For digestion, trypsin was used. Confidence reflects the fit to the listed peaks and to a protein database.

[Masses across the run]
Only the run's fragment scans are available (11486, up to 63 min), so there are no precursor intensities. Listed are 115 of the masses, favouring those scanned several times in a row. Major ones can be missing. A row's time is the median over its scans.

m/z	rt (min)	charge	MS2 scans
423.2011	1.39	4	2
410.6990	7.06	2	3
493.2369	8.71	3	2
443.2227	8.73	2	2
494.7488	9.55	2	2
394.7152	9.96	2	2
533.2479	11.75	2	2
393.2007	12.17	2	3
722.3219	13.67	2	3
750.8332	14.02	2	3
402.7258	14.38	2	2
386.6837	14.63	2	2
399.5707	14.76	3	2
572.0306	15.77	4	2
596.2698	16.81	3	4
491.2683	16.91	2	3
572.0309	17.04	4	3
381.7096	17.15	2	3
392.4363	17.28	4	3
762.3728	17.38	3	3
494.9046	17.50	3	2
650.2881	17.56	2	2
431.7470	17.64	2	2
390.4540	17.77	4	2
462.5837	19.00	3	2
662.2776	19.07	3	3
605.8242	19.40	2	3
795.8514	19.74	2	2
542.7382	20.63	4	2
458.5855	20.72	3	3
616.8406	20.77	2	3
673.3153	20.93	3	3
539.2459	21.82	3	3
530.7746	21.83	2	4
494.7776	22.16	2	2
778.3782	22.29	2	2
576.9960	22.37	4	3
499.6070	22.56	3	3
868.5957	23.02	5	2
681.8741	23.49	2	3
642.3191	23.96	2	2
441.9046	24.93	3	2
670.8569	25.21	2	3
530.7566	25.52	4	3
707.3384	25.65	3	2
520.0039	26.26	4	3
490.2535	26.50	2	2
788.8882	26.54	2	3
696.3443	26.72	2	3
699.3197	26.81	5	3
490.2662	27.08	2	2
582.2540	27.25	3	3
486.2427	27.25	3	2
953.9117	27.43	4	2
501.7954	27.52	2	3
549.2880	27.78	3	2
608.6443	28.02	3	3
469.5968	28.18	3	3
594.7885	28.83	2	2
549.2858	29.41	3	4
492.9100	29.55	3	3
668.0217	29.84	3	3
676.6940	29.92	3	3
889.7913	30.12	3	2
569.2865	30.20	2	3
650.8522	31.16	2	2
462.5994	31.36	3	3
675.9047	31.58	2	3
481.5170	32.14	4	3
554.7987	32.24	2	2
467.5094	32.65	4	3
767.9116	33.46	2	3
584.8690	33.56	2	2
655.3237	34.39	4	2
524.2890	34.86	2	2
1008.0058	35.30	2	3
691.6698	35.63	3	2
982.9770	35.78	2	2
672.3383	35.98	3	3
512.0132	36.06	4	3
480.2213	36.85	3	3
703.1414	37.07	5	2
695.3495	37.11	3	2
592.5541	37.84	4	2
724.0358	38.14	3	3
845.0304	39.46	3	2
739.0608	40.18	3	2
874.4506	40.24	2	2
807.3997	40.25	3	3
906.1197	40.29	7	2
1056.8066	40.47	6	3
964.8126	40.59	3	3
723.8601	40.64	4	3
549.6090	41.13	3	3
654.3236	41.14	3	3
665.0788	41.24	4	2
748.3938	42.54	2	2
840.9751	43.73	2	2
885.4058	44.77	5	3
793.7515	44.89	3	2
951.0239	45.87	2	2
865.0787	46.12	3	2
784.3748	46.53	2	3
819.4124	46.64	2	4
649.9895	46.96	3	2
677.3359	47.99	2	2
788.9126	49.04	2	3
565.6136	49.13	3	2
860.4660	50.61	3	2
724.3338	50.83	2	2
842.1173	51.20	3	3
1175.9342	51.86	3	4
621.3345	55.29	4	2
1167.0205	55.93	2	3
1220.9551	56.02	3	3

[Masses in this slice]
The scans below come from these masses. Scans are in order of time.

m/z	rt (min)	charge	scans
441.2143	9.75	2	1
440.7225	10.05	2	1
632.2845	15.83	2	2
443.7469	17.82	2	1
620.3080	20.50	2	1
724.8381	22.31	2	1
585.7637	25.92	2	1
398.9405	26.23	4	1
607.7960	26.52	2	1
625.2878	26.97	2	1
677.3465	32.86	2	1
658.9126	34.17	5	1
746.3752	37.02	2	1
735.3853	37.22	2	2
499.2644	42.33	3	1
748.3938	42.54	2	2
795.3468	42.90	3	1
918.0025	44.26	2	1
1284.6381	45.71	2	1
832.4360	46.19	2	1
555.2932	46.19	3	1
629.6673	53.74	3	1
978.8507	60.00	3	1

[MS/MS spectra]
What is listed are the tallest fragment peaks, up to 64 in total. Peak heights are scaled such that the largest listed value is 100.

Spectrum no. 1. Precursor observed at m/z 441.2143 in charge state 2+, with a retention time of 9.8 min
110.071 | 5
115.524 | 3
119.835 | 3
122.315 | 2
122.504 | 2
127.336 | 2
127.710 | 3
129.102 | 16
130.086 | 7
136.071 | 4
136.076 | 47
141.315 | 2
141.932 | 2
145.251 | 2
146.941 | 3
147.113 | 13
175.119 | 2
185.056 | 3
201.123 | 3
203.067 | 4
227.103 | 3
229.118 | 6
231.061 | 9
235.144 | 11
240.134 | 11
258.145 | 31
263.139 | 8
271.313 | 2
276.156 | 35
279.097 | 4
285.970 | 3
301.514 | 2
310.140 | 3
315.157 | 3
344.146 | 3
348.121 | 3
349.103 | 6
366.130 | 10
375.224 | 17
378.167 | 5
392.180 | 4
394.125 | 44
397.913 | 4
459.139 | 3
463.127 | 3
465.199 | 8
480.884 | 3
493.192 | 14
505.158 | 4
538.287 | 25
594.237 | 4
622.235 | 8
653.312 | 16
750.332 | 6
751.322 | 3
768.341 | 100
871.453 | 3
Sequences that fit:
1) IN[Deamidated]DYVEK [confident, 99%]
Ion assignments:
- 129.10: y1-18
- 130.09: y1-17
- 136.08: Y immonium
- 147.11: y1
- 201.12: a2
- 203.07: N[Deamidated]D-28 internal
- 229.12: b2
- 231.06: N[Deamidated]D internal
- 235.14: YV-28 internal
- 258.15: y2-18
- 263.14: YV internal
- 276.16: y2
- 279.10: DY internal
- 344.15: b3
- 375.22: y3
- 378.17: DYV internal
- 392.18: YVE internal
- 394.13: N[Deamidated]DY internal
- 493.19: N[Deamidated]DYV internal
- 538.29: y4
- 653.31: y5
- 750.33: y6-18
- 751.32: y6-17
- 768.34: y6

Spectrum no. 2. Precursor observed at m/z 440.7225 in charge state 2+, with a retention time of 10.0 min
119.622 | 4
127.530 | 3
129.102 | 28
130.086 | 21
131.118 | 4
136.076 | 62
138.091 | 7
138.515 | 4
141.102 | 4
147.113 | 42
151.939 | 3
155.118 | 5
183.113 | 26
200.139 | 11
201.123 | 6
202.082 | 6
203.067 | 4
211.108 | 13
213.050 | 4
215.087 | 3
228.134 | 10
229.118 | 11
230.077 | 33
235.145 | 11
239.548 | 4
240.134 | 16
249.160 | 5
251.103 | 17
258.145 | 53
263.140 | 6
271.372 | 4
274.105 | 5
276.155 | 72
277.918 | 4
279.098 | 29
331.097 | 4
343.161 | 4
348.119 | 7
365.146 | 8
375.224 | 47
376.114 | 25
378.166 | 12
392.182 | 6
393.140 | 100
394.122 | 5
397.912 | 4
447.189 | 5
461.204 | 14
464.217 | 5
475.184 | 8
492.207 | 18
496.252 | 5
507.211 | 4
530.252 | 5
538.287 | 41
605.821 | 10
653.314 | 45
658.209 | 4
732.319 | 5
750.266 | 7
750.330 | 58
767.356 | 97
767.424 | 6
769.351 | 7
Against scan 1, this peptide measures about 0.98 Da lighter. Recurring here: scan 1's y1, y2, y3, y4 and y5. Shifted by that mass: that scan's b2 to 228.13, b3 to 343.16, y6 to 767.36.
Sequences that fit:
1) INDYVEK [confident, 99%]
Ion assignments:
- 129.10: y1-18
- 130.09: y1-17
- 136.08: Y immonium
- 147.11: y1
- 200.14: a2
- 201.12: VE-28 internal
- 202.08: ND-28 internal
- 211.11: b2-17
- 228.13: b2
- 229.12: VE internal
- 230.08: ND internal
- 235.15: YV-28 internal
- 251.10: DY-28 internal
- 258.15: y2-18
- 263.14: YV internal
- 276.16: y2
- 279.10: DY internal
- 343.16: b3
- 375.22: y3
- 378.17: DYV internal
- 392.18: YVE internal
- 393.14: NDY internal
- 492.21: NDYV internal
- 507.21: DYVE internal
- 538.29: y4
- 653.31: y5
- 750.33: y6-17
- 767.36: y6

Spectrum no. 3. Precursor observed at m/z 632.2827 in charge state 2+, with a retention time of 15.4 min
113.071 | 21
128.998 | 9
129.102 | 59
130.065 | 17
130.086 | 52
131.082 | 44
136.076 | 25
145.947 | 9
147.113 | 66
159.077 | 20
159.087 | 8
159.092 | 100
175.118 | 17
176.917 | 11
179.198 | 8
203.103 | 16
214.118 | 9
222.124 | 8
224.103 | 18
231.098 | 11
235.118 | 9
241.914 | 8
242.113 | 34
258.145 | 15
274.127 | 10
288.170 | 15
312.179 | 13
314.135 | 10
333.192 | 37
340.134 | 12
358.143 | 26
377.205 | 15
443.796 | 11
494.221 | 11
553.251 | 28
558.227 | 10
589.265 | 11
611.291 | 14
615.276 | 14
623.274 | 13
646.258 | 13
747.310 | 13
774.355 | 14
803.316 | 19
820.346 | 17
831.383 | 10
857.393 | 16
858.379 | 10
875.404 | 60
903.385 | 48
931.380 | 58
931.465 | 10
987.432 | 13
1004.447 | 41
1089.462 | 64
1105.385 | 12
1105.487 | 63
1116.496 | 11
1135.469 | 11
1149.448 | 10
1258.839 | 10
Sequences that fit: no reliable match

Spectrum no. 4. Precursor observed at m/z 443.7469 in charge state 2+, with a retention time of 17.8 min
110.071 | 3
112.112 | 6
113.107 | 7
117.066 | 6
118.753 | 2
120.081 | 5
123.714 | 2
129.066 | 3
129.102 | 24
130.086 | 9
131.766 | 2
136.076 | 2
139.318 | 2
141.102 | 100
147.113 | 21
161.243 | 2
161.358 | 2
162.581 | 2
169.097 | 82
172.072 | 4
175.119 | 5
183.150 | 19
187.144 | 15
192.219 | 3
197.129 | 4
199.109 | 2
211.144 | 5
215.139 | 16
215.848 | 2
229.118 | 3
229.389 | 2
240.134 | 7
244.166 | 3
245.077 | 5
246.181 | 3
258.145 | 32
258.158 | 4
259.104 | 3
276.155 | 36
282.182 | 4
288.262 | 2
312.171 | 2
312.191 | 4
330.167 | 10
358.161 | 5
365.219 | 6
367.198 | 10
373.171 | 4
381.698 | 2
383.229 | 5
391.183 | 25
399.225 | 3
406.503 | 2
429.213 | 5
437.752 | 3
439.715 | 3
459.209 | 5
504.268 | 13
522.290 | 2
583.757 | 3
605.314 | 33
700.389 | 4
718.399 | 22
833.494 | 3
Sequences that fit:
1) [Delta:H(2)C(2)]-AALTIDEK [fairly confident, 85%]
Ion assignments:
- 129.10: y1-18
- 130.09: y1-17
- 141.10: a2
- 147.11: y1
- 169.10: b2
- 187.14: LT-28 internal
- 197.13: LT-18 internal
- 215.14: LT internal
- 229.12: ID internal
- 245.08: DE internal
- 258.15: y2-18
- 276.16: y2
- 282.18: b3
- 330.17: TID internal
- 358.16: IDE internal
- 365.22: b4-18
- 373.17: y3-18
- 383.23: b4
- 391.18: y3
- 459.21: TIDE internal
- 504.27: y4
- 605.31: y5
- 700.39: y6-18
- 718.40: y6

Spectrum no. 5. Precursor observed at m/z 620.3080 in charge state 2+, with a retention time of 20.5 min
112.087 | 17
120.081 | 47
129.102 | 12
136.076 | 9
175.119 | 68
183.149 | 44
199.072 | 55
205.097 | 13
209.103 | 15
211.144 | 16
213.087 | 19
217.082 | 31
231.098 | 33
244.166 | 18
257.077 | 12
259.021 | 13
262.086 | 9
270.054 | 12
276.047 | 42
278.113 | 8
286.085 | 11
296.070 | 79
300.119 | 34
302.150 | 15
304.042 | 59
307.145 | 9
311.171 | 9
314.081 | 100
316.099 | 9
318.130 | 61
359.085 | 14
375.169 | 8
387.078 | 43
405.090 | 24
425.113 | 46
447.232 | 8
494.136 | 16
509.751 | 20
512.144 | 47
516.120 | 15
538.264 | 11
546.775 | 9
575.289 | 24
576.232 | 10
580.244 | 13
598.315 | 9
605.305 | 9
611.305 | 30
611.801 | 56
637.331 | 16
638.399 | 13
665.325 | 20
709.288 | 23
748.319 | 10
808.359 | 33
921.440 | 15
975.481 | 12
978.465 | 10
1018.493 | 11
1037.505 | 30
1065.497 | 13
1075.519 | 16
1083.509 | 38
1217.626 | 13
Sequences that fit:
1) FGPLVEQGQSR, carrying a sodium ion in place of a proton (+21.982 Da) at an undetermined site [fairly confident, 90%]
Ion assignments:
- 112.09: R-17 immonium
- 120.08: F immonium
- 175.12: y1
- 205.10: b2
- 302.15: b3
- 447.23: y4
- 509.75: y9-17^2
- 538.26: y10-17^2
- 546.78: y10^2
- 575.29: y5
- 611.31: p-18^2
- 611.80: p-17^2
- 637.33: a6
- 665.33: b6
- 709.29: y6-17
- 808.36: y7-17
- 921.44: y8-17
- 978.47: b9
- 1018.49: y9-17
- 1037.51: a10
- 1065.50: b10
- 1075.52: y10-17

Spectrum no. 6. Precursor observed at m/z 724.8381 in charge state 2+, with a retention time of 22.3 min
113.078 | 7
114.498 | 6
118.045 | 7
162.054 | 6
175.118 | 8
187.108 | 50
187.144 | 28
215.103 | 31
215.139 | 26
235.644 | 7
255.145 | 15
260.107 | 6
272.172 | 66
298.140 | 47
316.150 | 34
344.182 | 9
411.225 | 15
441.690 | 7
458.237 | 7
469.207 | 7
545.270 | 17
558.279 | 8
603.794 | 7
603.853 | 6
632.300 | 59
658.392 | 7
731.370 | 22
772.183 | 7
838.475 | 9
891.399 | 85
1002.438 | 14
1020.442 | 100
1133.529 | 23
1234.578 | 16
Sequences that fit:
1) DVTLEC[Carbamidomethyl]VSSGEPR [confident, 99%]
Ion assignments:
- 175.12: y1
- 187.11: a2
- 187.14: TL-28 internal
- 215.10: b2
- 215.14: TL internal
- 255.15: y2-17
- 260.11: C[Carbamidomethyl]V internal
- 272.17: y2
- 298.14: b3-18
- 316.15: b3
- 344.18: TLE internal
- 411.23: b4-18
- 458.24: y4
- 545.27: y5
- 558.28: b5
- 632.30: y6
- 731.37: y7
- 891.40: y8
- 1002.44: y9-18
- 1020.44: y9
- 1133.53: y10
- 1234.58: y11

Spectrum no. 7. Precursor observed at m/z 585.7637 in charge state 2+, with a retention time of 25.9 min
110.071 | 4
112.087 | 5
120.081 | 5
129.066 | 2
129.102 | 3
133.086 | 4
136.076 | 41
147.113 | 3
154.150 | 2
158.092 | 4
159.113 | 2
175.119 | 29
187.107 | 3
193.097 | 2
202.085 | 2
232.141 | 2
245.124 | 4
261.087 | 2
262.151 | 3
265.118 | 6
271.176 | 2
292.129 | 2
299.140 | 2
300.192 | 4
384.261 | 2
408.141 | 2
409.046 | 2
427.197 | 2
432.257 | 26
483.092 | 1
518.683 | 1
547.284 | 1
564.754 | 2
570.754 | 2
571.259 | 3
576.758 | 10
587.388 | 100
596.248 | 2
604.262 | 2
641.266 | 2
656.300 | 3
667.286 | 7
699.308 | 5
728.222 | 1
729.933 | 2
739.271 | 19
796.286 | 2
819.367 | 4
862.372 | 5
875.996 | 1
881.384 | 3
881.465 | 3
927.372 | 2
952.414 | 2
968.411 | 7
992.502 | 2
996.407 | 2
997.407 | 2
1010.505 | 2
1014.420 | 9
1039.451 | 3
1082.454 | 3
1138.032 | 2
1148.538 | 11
Sequences that fit:
1) AGYYFDGISR plus a sodium ion in place of a proton (+21.982 Da), site not determined [fairly confident, 90%]
Ion assignments:
- 112.09: R-17 immonium
- 120.08: F immonium
- 129.07: b2
- 136.08: Y immonium
- 158.09: y1-17
- 175.12: y1
- 245.12: y2-17
- 262.15: y2
- 292.13: b3
- 432.26: y4
- 576.76: p-18^2
- 699.31: y6-17
- 739.27: b6
- 796.29: b7
- 862.37: y7-17
- 968.41: a9
- 996.41: b9
- 997.41: b9 M+1
- 1082.45: y9-17

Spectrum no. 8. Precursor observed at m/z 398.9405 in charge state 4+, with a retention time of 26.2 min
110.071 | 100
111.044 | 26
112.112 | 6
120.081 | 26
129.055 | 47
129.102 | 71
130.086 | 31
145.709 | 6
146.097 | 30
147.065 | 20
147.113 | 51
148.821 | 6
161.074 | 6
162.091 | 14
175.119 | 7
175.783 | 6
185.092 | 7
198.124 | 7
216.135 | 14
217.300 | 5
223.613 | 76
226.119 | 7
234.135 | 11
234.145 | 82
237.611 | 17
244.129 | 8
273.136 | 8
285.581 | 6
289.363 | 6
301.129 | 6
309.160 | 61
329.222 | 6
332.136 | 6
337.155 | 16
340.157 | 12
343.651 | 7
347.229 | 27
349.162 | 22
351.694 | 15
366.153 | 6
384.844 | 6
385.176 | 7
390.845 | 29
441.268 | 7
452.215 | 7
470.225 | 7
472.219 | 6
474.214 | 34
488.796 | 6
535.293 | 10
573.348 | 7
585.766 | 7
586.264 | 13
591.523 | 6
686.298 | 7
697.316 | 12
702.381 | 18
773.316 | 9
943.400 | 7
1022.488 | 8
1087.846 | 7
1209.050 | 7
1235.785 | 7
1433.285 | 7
Sequences that fit:
1) [Delta:H(2)C(2)]-FYHPDKEDGMLSK [fairly confident, 85%]
Ion assignments:
- 110.07: H immonium
- 120.08: F immonium
- 129.10: y1-18
- 130.09: y1-17
- 146.10: a1
- 147.11: y1
- 216.14: y2-18
- 234.15: y2
- 237.61: b3^2
- 244.13: DK internal
- 273.14: YH-28 internal
- 301.13: YH internal
- 309.16: a2
- 329.22: y3-18
- 337.16: b2
- 343.65: b5^2
- 347.23: y3
- 470.23: PDKE internal
- 472.22: b7^2
- 474.21: b3
- 535.29: y5
- 686.30: b5
- 1022.49: y9

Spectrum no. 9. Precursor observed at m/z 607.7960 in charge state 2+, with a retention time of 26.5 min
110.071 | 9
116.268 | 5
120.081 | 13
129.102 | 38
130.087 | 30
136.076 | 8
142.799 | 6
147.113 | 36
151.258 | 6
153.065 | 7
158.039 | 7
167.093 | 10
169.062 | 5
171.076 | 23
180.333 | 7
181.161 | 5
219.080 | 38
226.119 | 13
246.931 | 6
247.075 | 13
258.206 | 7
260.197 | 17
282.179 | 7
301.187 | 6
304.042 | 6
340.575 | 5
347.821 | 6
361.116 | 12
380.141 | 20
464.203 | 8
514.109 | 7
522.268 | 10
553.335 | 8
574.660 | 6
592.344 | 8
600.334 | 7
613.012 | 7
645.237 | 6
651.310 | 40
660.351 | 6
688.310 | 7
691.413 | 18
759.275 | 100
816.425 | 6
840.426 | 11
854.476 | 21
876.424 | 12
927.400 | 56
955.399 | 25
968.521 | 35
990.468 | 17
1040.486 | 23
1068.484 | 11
Sequences that fit: unassigned

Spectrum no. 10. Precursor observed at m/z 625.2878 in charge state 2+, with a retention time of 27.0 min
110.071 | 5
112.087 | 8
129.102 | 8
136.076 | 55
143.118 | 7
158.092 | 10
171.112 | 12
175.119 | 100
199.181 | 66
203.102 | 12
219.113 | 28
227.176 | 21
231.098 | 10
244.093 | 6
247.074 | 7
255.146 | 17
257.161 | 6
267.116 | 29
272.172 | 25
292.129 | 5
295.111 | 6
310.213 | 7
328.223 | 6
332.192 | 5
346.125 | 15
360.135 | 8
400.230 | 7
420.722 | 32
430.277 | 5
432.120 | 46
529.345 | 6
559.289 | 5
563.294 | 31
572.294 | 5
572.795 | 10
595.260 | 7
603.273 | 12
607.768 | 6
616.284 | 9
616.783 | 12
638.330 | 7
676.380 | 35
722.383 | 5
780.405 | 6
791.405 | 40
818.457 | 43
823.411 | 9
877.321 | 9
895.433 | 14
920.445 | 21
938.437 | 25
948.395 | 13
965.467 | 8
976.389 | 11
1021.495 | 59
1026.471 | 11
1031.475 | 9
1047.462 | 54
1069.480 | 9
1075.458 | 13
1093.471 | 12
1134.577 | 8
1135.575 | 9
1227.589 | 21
Sequences that fit:
1) YMDGMTVGVVR + a sodium ion in place of a proton (+21.982 Da) (site open) [fairly confident, 90%]
Ion assignments:
- 112.09: R-17 immonium
- 136.08: Y immonium
- 158.09: y1-17
- 175.12: y1
- 257.16: y2-17
- 267.12: a2
- 295.11: b2
- 430.28: y4
- 432.12: b3
- 529.35: y5
- 616.28: p-18^2
- 616.78: p-18^2 M+1
- 818.46: y8
- 877.32: b8
- 938.44: y9-17
- 948.40: a9
- 976.39: b9
- 1047.46: a10
- 1069.48: y10-17
- 1075.46: b10

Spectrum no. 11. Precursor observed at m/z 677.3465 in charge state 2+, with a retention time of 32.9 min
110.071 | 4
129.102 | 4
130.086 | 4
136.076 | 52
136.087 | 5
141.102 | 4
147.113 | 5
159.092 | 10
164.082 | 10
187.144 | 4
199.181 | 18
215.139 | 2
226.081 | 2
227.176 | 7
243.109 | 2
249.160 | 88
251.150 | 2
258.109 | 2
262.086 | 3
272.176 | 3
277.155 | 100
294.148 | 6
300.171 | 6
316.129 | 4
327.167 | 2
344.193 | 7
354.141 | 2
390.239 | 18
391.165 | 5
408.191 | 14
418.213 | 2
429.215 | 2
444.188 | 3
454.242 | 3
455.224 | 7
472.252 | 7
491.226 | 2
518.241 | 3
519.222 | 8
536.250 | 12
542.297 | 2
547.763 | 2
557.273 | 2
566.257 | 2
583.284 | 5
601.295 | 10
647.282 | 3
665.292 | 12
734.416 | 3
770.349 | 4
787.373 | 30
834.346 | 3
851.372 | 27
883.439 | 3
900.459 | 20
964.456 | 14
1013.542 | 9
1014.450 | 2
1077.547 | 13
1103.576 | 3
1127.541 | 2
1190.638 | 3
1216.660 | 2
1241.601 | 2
Sequences that fit:
1) IYIIWEQNM[Oxidation]K [confident, 99%]
Ion assignments:
- 129.10: y1-18
- 130.09: y1-17
- 136.08: Y immonium
- 147.11: y1
- 159.09: W immonium
- 199.18: II-28 internal
- 227.18: II internal
- 243.11: QN internal
- 249.16: a2
- 258.11: EQ internal
- 262.09: NM[Oxidation] internal
- 272.18: IW-28 internal
- 277.16: b2
- 294.15: y2
- 300.17: IW internal
- 316.13: WE internal
- 344.19: y3-64
- 390.24: b3
- 391.17: y3-17
- 408.19: y3
- 429.22: IWE internal
- 444.19: WEQ internal
- 472.25: y4-64
- 518.24: y4-18
- 519.22: y4-17
- 536.25: y4
- 542.30: IIWE internal
- 557.27: IWEQ internal
- 601.30: y5-64
- 647.28: y5-18
- 665.29: y5
- 787.37: y6-64
- 834.35: y6-17
- 851.37: y6
- 900.46: y7-64
- 964.46: y7
- 1013.54: y8-64
- 1077.55: y8

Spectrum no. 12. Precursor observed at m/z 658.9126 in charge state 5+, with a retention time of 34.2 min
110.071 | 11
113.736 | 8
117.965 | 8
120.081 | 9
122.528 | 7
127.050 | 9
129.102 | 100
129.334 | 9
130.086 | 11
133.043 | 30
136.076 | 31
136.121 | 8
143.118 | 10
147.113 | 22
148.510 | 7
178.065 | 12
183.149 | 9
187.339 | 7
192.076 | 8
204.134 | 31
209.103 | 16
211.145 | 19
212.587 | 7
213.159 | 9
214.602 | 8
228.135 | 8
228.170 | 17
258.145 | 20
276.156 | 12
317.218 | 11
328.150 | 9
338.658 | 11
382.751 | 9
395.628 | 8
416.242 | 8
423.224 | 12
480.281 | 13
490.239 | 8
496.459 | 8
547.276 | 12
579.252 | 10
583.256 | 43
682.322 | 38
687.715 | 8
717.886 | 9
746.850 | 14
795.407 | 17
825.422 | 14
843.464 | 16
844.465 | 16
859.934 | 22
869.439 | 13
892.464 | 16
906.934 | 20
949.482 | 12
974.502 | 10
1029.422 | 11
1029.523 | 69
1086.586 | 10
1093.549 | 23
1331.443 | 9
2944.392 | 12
Sequences that fit:
1) VKPTELC[Carbamidomethyl]AGHLIGGTDSC[Carbamidomethyl]QGDSGGPLVC[Carbamidomethyl]FEK picked at isotope +1 [fairly confident, 90%]
Ion assignments:
- 110.07: H immonium
- 120.08: F immonium
- 129.10: y1-18
- 130.09: y1-17
- 133.04: C(cam) immonium
- 147.11: y1
- 211.15: b2-17
- 228.14: IGG internal
- 228.17: b2
- 258.15: y2-18
- 276.16: y2
- 328.15: PTE internal
- 423.22: y3
- 547.28: b10^2
- 583.26: y4
- 682.32: y5
- 795.41: y6
- 825.42: b16^2
- 859.93: b17-18^2
- 892.46: y7
- 949.48: y8
- 1093.55: b10

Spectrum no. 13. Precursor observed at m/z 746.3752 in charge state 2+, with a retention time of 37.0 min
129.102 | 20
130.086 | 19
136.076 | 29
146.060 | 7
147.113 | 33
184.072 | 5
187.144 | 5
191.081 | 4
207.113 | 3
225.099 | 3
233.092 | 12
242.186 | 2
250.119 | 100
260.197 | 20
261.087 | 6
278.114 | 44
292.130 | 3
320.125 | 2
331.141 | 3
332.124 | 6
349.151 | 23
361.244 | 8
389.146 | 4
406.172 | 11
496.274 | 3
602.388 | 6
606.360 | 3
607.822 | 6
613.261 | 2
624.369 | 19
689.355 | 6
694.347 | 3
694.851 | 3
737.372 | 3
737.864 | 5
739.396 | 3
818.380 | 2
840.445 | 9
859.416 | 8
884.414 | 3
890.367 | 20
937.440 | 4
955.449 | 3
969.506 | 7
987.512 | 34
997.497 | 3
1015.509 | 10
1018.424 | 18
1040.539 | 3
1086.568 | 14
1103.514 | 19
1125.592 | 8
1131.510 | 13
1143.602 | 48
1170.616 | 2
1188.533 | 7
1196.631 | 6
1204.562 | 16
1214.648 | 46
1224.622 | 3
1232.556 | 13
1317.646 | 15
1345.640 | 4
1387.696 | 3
Sequences that fit:
1) NYAGVFTDAGLTLK plus a sodium ion in place of a proton (+21.982 Da), site not determined [fairly confident, 90%]
Ion assignments:
- 129.10: y1-18
- 130.09: y1-17
- 136.08: Y immonium
- 147.11: y1
- 242.19: y2-18
- 250.12: a2
- 260.20: y2
- 261.09: b2-17
- 278.11: b2
- 292.13: YAG internal
- 331.14: b3-18
- 332.12: b3-17
- 349.15: b3
- 361.24: y3
- 389.15: b4-17
- 406.17: b4
- 602.39: y6
- 607.82: y12^2
- 689.36: y13^2
- 737.37: p-18^2
- 737.86: p-17^2
- 739.40: y7
- 840.45: y8
- 890.37: b8
- 969.51: y9-18
- 987.51: y9
- 1018.42: b10
- 1103.51: a11
- 1125.59: y11-18
- 1131.51: b11
- 1143.60: y11
- 1196.63: y12-18
- 1204.56: a12
- 1214.65: y12
- 1232.56: b12
- 1317.65: a13
- 1345.64: b13

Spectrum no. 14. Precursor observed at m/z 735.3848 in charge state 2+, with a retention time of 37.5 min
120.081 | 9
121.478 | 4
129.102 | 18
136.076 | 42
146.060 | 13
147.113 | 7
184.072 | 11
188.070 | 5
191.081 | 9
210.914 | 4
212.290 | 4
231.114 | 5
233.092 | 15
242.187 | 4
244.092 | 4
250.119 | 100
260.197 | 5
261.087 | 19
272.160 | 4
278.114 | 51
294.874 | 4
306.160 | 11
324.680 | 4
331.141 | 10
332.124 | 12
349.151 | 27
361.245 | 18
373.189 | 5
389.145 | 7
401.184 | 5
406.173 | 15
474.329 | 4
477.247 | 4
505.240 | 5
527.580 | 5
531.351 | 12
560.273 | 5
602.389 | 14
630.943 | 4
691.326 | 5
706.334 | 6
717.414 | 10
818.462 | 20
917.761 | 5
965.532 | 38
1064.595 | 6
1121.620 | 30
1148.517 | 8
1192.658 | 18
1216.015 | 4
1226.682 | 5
Compared with scan 13, this peptide measures about 21.98 Da lighter. The peaks in common include scan 13's b2, b3, b4, y1, y2, y3 and y6. Shifted by that mass: scan 13's y7 to 717.41, y8 to 818.46, y9 to 965.53, y11 to 1121.62, y12 to 1192.66.
Sequences that fit:
1) NYAGVFTDAGLTLK [confident, 99%]
Ion assignments:
- 120.08: F immonium
- 129.10: y1-18
- 136.08: Y immonium
- 147.11: y1
- 242.19: y2-18
- 244.09: DAG internal
- 250.12: a2
- 260.20: y2
- 261.09: b2-17
- 272.16: GLT internal
- 278.11: b2
- 331.14: b3-18
- 332.12: b3-17
- 349.15: b3
- 361.25: y3
- 389.15: b4-17
- 406.17: b4
- 474.33: y4
- 477.25: a5
- 505.24: b5
- 531.35: y5
- 602.39: y6
- 717.41: y7
- 818.46: y8
- 965.53: y9
- 1064.60: y10
- 1121.62: y11
- 1192.66: y12

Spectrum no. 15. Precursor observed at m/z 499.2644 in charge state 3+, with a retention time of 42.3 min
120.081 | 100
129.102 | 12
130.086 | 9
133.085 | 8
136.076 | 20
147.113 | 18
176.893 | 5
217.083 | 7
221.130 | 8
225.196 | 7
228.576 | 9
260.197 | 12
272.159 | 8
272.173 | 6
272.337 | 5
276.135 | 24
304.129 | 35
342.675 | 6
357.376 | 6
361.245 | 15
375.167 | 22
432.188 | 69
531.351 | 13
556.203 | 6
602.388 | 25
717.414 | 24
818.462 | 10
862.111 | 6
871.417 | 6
Against scan 14, this peptide measures about 26.02 Da heavier. Recurring here: scan 14's y1, y2, y3, y5, y6, y7 and y8. Moved by the same mass: that scan's b2 to 304.13, b3 to 375.17, b4 to 432.19.
Sequences that fit:
1) [Delta:H(2)C(2)]-NYAGVFTDAGLTLK [fairly confident, 90%]
Ion assignments:
- 120.08: F immonium
- 129.10: y1-18
- 130.09: y1-17
- 136.08: Y immonium
- 147.11: y1
- 217.08: TD internal
- 260.20: y2
- 272.16: GLT internal
- 276.14: a2
- 304.13: b2
- 361.25: y3
- 375.17: b3
- 432.19: b4
- 531.35: y5
- 602.39: y6
- 717.41: y7
- 818.46: y8

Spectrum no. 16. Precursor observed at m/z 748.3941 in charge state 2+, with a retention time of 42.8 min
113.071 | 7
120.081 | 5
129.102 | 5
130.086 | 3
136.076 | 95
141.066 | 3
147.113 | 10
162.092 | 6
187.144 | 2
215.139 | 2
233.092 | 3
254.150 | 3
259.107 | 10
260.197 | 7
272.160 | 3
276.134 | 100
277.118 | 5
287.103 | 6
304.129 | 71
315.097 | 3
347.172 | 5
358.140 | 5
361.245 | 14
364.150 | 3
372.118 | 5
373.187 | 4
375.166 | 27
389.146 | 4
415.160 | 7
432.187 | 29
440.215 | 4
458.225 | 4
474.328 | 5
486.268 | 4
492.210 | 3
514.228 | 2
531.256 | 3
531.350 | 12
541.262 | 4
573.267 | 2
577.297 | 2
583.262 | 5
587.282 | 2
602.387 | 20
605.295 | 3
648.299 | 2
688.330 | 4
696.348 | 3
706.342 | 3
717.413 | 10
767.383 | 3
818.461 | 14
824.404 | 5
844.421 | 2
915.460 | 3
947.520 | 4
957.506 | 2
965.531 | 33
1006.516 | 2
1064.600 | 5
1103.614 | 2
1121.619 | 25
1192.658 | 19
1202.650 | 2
The same neutral mass as scan 15, at another charge and at about the same time. Shared peaks include that scan's b4, y1, y2, y3, y5, y6, y7 and y8.
Sequences that fit:
1) [Delta:H(2)C(2)]-NYAGVFTDAGLTLK [tentative, 55%]
Ion assignments:
- 113.07: a1
- 120.08: F immonium
- 129.10: y1-18
- 130.09: y1-17
- 136.08: Y immonium
- 141.07: b1
- 147.11: y1
- 187.14: LT-28 internal
- 215.14: LT internal
- 254.15: GLT-18 internal
- 260.20: y2
- 272.16: GLT internal
- 276.13: a2
- 287.10: b2-17
- 304.13: b2
- 347.17: a3
- 358.14: b3-17
- 361.25: y3
- 364.15: FTD internal
- 375.17: b3
- 415.16: b4-17
- 432.19: b4
- 474.33: y4
- 514.23: b5-17
- 531.26: b5
- 531.35: y5
- 602.39: y6
- 717.41: y7
- 818.46: y8
- 947.52: y9-18
- 965.53: y9
- 1064.60: y10
- 1103.61: y11-18
- 1121.62: y11
- 1192.66: y12

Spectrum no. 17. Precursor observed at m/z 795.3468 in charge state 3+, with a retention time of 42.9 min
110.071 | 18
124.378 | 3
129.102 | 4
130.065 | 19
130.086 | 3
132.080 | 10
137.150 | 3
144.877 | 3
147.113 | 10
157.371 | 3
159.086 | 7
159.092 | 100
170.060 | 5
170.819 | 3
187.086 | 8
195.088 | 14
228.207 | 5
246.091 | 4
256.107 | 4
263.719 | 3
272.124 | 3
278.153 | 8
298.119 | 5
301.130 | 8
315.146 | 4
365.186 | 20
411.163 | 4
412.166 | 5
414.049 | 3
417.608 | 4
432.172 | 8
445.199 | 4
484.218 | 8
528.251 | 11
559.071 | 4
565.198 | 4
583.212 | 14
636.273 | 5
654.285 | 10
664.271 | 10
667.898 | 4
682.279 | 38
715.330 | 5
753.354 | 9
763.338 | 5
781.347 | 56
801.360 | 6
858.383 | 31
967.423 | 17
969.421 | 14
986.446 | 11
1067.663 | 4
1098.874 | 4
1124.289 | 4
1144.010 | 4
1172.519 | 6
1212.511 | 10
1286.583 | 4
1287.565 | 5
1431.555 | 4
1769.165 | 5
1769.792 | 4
Sequences that fit:
1) HGTDDGVVWMNWQGSWYSMK [confident, 99%]
Ion assignments:
- 110.07: H immonium
- 129.10: y1-18
- 130.09: y1-17
- 147.11: y1
- 159.09: W immonium
- 195.09: b2
- 246.09: MN internal
- 272.12: DGV internal
- 278.15: y2
- 301.13: NW internal
- 315.15: WQ internal
- 365.19: y3
- 411.16: b4
- 432.17: WMN internal
- 484.22: b9^2
- 528.25: y4
- 565.20: b6-18
- 583.21: b6
- 654.29: a7
- 664.27: b7-18
- 682.28: b7
- 753.35: a8
- 763.34: b8-18
- 781.35: b8
- 801.36: y6
- 858.38: y7
- 967.42: b9
- 969.42: y8-17
- 986.45: y8
- 1172.52: y9
- 1212.51: b11

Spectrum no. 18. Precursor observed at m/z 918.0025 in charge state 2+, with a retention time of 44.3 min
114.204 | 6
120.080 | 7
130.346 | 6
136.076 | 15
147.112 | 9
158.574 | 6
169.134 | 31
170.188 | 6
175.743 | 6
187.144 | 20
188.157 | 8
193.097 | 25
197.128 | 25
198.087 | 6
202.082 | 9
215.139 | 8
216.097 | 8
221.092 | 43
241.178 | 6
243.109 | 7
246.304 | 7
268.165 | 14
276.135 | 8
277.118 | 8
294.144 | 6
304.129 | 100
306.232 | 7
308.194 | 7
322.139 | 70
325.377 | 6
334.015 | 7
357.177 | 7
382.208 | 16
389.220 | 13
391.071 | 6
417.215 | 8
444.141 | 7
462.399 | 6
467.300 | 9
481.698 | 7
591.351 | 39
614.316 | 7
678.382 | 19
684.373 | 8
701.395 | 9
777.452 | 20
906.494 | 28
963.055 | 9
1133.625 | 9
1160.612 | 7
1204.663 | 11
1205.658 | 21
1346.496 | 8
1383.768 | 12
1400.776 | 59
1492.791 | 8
Sequences that fit:
1) GYTIPVANIEVSPFTVK [confident, 99%]
Ion assignments:
- 120.08: F immonium
- 136.08: Y immonium
- 147.11: y1
- 169.13: PV-28 internal
- 187.14: TI-28 internal
- 193.10: a2
- 197.13: PV internal
- 215.14: TI internal
- 221.09: b2
- 268.17: PVA internal
- 294.14: a3
- 304.13: b3-18
- 322.14: b3
- 357.18: NIE internal
- 382.21: PVAN internal
- 417.22: b4-18
- 591.35: y5
- 678.38: y6
- 684.37: b7-18
- 777.45: y7
- 906.49: y8
- 1133.63: y10
- 1204.66: y11
- 1400.78: y13

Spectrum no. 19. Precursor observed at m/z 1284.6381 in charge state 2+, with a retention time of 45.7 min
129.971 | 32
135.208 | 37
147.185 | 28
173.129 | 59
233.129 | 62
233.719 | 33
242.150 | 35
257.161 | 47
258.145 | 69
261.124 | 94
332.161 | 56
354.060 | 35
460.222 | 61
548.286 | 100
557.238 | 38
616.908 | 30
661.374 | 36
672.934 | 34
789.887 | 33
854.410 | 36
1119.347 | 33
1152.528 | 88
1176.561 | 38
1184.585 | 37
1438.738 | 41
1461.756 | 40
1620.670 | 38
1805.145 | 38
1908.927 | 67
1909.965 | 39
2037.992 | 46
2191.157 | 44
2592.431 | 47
Sequences that fit:
1) SLPYAQNIQDQLSGLQELC[Carbamidomethyl]LQK with a sodium ion in place of a proton (+21.982 Da) (unlocalised) [tentative, 40%]
Ion assignments:
- 173.13: a2
- 257.16: y2-18
- 258.15: y2-17
- 332.16: PYA internal
- 460.22: PYAQ internal
- 548.29: y4
- 661.37: y5
- 1152.53: b10
- 1184.59: y20^2
- 1908.93: y16

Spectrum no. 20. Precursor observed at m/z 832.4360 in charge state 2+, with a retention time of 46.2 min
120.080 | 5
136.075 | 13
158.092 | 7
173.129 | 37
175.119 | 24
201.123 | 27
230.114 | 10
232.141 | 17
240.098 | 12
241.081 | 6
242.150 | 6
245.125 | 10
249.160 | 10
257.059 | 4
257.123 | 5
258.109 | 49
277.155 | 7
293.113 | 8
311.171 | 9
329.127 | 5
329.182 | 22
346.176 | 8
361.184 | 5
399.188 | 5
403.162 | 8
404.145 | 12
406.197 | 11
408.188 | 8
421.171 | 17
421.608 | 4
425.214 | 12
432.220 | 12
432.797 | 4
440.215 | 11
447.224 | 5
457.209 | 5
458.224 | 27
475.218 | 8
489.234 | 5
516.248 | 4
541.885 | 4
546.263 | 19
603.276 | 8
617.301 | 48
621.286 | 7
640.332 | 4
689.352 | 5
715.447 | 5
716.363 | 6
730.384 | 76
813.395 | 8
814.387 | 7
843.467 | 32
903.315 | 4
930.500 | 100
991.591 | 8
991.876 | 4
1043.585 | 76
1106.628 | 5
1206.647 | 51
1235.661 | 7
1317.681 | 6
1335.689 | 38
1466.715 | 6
Sequences that fit:
1) SLQEYLSILANAEGR [confident, 99%]
Ion assignments:
- 136.08: Y immonium
- 158.09: y1-17
- 173.13: a2
- 175.12: y1
- 201.12: b2
- 230.11: QE-28 internal
- 232.14: y2
- 240.10: QE-18 internal
- 242.15: LQ internal
- 249.16: YL-28 internal
- 257.12: ANA internal
- 258.11: QE internal
- 277.16: YL internal
- 293.11: EY internal
- 311.17: b3-18
- 329.18: b3
- 361.18: y3
- 403.16: QEY-18 internal
- 406.20: EYL internal
- 421.17: QEY internal
- 432.22: y4
- 440.22: b4-18
- 458.22: b4
- 546.26: y5
- 603.28: b5-18
- 617.30: y6
- 621.29: b5
- 716.36: b6-18
- 730.38: y7
- 843.47: y8
- 930.50: y9
- 1043.59: y10
- 1206.65: y11
- 1317.68: y12-18
- 1335.69: y12

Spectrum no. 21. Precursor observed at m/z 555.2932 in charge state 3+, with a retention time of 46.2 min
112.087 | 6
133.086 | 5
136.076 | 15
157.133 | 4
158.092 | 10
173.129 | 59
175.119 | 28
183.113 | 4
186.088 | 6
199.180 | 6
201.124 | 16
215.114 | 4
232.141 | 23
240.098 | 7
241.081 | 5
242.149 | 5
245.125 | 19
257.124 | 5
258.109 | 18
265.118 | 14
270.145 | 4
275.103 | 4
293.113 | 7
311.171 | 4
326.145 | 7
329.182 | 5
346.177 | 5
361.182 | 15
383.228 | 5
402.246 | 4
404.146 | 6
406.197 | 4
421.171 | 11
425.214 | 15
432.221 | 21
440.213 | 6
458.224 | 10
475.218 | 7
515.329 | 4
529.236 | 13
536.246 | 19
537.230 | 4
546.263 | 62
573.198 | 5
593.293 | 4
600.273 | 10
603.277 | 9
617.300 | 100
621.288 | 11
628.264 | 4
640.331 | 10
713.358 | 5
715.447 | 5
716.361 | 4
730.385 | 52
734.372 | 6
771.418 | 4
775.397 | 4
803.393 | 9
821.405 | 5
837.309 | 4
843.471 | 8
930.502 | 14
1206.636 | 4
Same neutral mass as scan 20, at another charge and at about the same time. Shared peaks include scan 20's y2, y3, y4, y5, y6, y7, y8 and y9.
Sequences that fit:
1) SLQEYLSILANAEGR [confident, 99%]
Ion assignments:
- 112.09: R-17 immonium
- 136.08: Y immonium
- 158.09: y1-17
- 173.13: a2
- 175.12: y1
- 183.11: b2-18
- 186.09: AN internal
- 201.12: b2
- 215.11: y2-17
- 232.14: y2
- 240.10: QE-18 internal
- 242.15: LQ internal
- 257.12: ANA internal
- 258.11: QE internal
- 265.12: EY-28 internal
- 275.10: EY-18 internal
- 293.11: EY internal
- 311.17: b3-18
- 329.18: b3
- 361.18: y3
- 406.20: EYL internal
- 421.17: QEY internal
- 432.22: y4
- 440.21: b4-18
- 458.22: b4
- 529.24: y5-17
- 546.26: y5
- 593.29: a5
- 600.27: y6-17
- 603.28: b5-18
- 617.30: y6
- 621.29: b5
- 713.36: y7-17
- 716.36: b6-18
- 730.39: y7
- 734.37: b6
- 803.39: b7-18
- 821.41: b7
- 843.47: y8
- 930.50: y9

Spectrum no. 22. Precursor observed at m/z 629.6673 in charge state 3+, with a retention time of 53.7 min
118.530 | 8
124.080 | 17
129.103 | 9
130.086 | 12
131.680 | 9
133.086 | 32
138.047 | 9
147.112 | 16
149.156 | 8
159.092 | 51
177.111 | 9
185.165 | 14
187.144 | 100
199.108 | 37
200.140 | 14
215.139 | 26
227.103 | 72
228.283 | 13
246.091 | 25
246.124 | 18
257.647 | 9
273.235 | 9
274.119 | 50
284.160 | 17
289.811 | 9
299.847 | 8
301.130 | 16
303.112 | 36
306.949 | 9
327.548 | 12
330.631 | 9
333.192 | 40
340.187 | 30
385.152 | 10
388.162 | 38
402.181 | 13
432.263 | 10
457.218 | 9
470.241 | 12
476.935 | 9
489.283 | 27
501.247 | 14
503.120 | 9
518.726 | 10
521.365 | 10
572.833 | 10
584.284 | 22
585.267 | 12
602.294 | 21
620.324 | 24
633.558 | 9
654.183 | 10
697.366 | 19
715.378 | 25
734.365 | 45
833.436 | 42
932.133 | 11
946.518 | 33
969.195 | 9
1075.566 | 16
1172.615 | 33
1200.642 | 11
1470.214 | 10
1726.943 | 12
Sequences that fit:
1) TLSWNIPELVNMGVWK [confident, 99%]
Ion assignments:
- 129.10: y1-18
- 130.09: y1-17
- 147.11: y1
- 159.09: W immonium
- 187.14: a2
- 199.11: PE-28 internal
- 215.14: b2
- 227.10: PE internal
- 246.09: NM internal
- 246.12: SW-28 internal
- 274.12: SW internal
- 284.16: b3-18
- 301.13: WN internal
- 303.11: NMG internal
- 333.19: y2
- 340.19: IPE internal
- 388.16: SWN internal
- 402.18: VNMG internal
- 432.26: y3
- 470.24: b4-18
- 489.28: y4
- 501.25: LSWN internal
- 584.28: b5-18
- 585.27: b5-17
- 602.29: b5
- 620.32: y5
- 697.37: b6-18
- 715.38: b6
- 734.37: y6
- 833.44: y7
- 946.52: y8
- 1075.57: y9
- 1172.62: y10

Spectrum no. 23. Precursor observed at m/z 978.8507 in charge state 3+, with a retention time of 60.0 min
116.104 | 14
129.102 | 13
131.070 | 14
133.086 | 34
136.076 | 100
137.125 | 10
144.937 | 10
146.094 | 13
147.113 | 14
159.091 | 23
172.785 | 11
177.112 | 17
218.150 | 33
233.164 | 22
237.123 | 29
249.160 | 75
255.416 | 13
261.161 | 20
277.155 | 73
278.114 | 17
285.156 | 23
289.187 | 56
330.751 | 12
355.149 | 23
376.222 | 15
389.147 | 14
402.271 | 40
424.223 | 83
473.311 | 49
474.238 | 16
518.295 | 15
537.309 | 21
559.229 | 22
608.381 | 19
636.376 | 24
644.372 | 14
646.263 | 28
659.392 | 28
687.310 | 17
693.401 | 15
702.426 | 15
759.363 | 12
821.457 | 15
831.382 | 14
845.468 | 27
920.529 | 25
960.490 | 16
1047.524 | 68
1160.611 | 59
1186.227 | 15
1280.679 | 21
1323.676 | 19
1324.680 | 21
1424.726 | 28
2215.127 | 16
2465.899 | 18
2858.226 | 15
Sequences that fit:
1) YLFLVGQVYNTLVTYISDWWALAAK [confident, 99%]
Ion assignments:
- 129.10: y1-18
- 136.08: Y immonium
- 147.11: y1
- 159.09: W immonium
- 218.15: y2
- 233.16: LF-28 internal
- 249.16: a2
- 261.16: LF internal
- 277.16: b2
- 278.11: YN internal
- 285.16: VGQ internal
- 289.19: y3
- 389.15: SDW internal
- 402.27: y4
- 424.22: b3
- 473.31: y5
- 537.31: b4
- 559.23: DWWA internal
- 608.38: a5
- 636.38: b5
- 659.39: y6
- 693.40: b6
- 821.46: b7
- 845.47: y7
- 920.53: b8
- 960.49: y8
- 1047.52: y9
- 1160.61: y10
- 1280.68: b11-18
- 1323.68: y11
- 1324.68: y11 M+1
- 1424.73: y12

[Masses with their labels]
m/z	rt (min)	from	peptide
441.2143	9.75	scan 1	IN[Deamidated]DYVEK
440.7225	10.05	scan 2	INDYVEK
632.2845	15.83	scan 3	not assigned
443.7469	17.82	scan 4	[Delta:H(2)C(2)]-AALTIDEK
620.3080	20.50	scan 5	FGPLVEQGQSR and a sodium ion in place of a proton (+21.982 Da), position not fixed by the fragments
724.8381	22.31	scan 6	DVTLEC[Carbamidomethyl]VSSGEPR
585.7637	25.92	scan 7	AGYYFDGISR with a sodium ion in place of a proton (+21.982 Da); the site is not settled
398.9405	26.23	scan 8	[Delta:H(2)C(2)]-FYHPDKEDGMLSK
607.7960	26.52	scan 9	not assigned
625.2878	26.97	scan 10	YMDGMTVGVVR plus a sodium ion in place of a proton (+21.982 Da), site not determined
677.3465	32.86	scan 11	IYIIWEQNM[Oxidation]K
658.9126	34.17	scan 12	VKPTELC[Carbamidomethyl]AGHLIGGTDSC[Carbamidomethyl]QGDSGGPLVC[Carbamidomethyl]FEK picked at isotope +1
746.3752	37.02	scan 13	NYAGVFTDAGLTLK with a sodium ion in place of a proton (+21.982 Da); the site is not settled
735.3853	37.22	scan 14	NYAGVFTDAGLTLK
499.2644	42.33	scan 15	[Delta:H(2)C(2)]-NYAGVFTDAGLTLK
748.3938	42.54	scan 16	[Delta:H(2)C(2)]-NYAGVFTDAGLTLK (uncertain)
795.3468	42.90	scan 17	HGTDDGVVWMNWQGSWYSMK
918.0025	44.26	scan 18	GYTIPVANIEVSPFTVK
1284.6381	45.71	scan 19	SLPYAQNIQDQLSGLQELC[Carbamidomethyl]LQK and a sodium ion in place of a proton (+21.982 Da), position not fixed by the fragments (only a guess)
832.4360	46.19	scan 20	SLQEYLSILANAEGR
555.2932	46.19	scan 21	SLQEYLSILANAEGR
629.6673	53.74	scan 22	TLSWNIPELVNMGVWK
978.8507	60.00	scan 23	YLFLVGQVYNTLVTYISDWWALAAK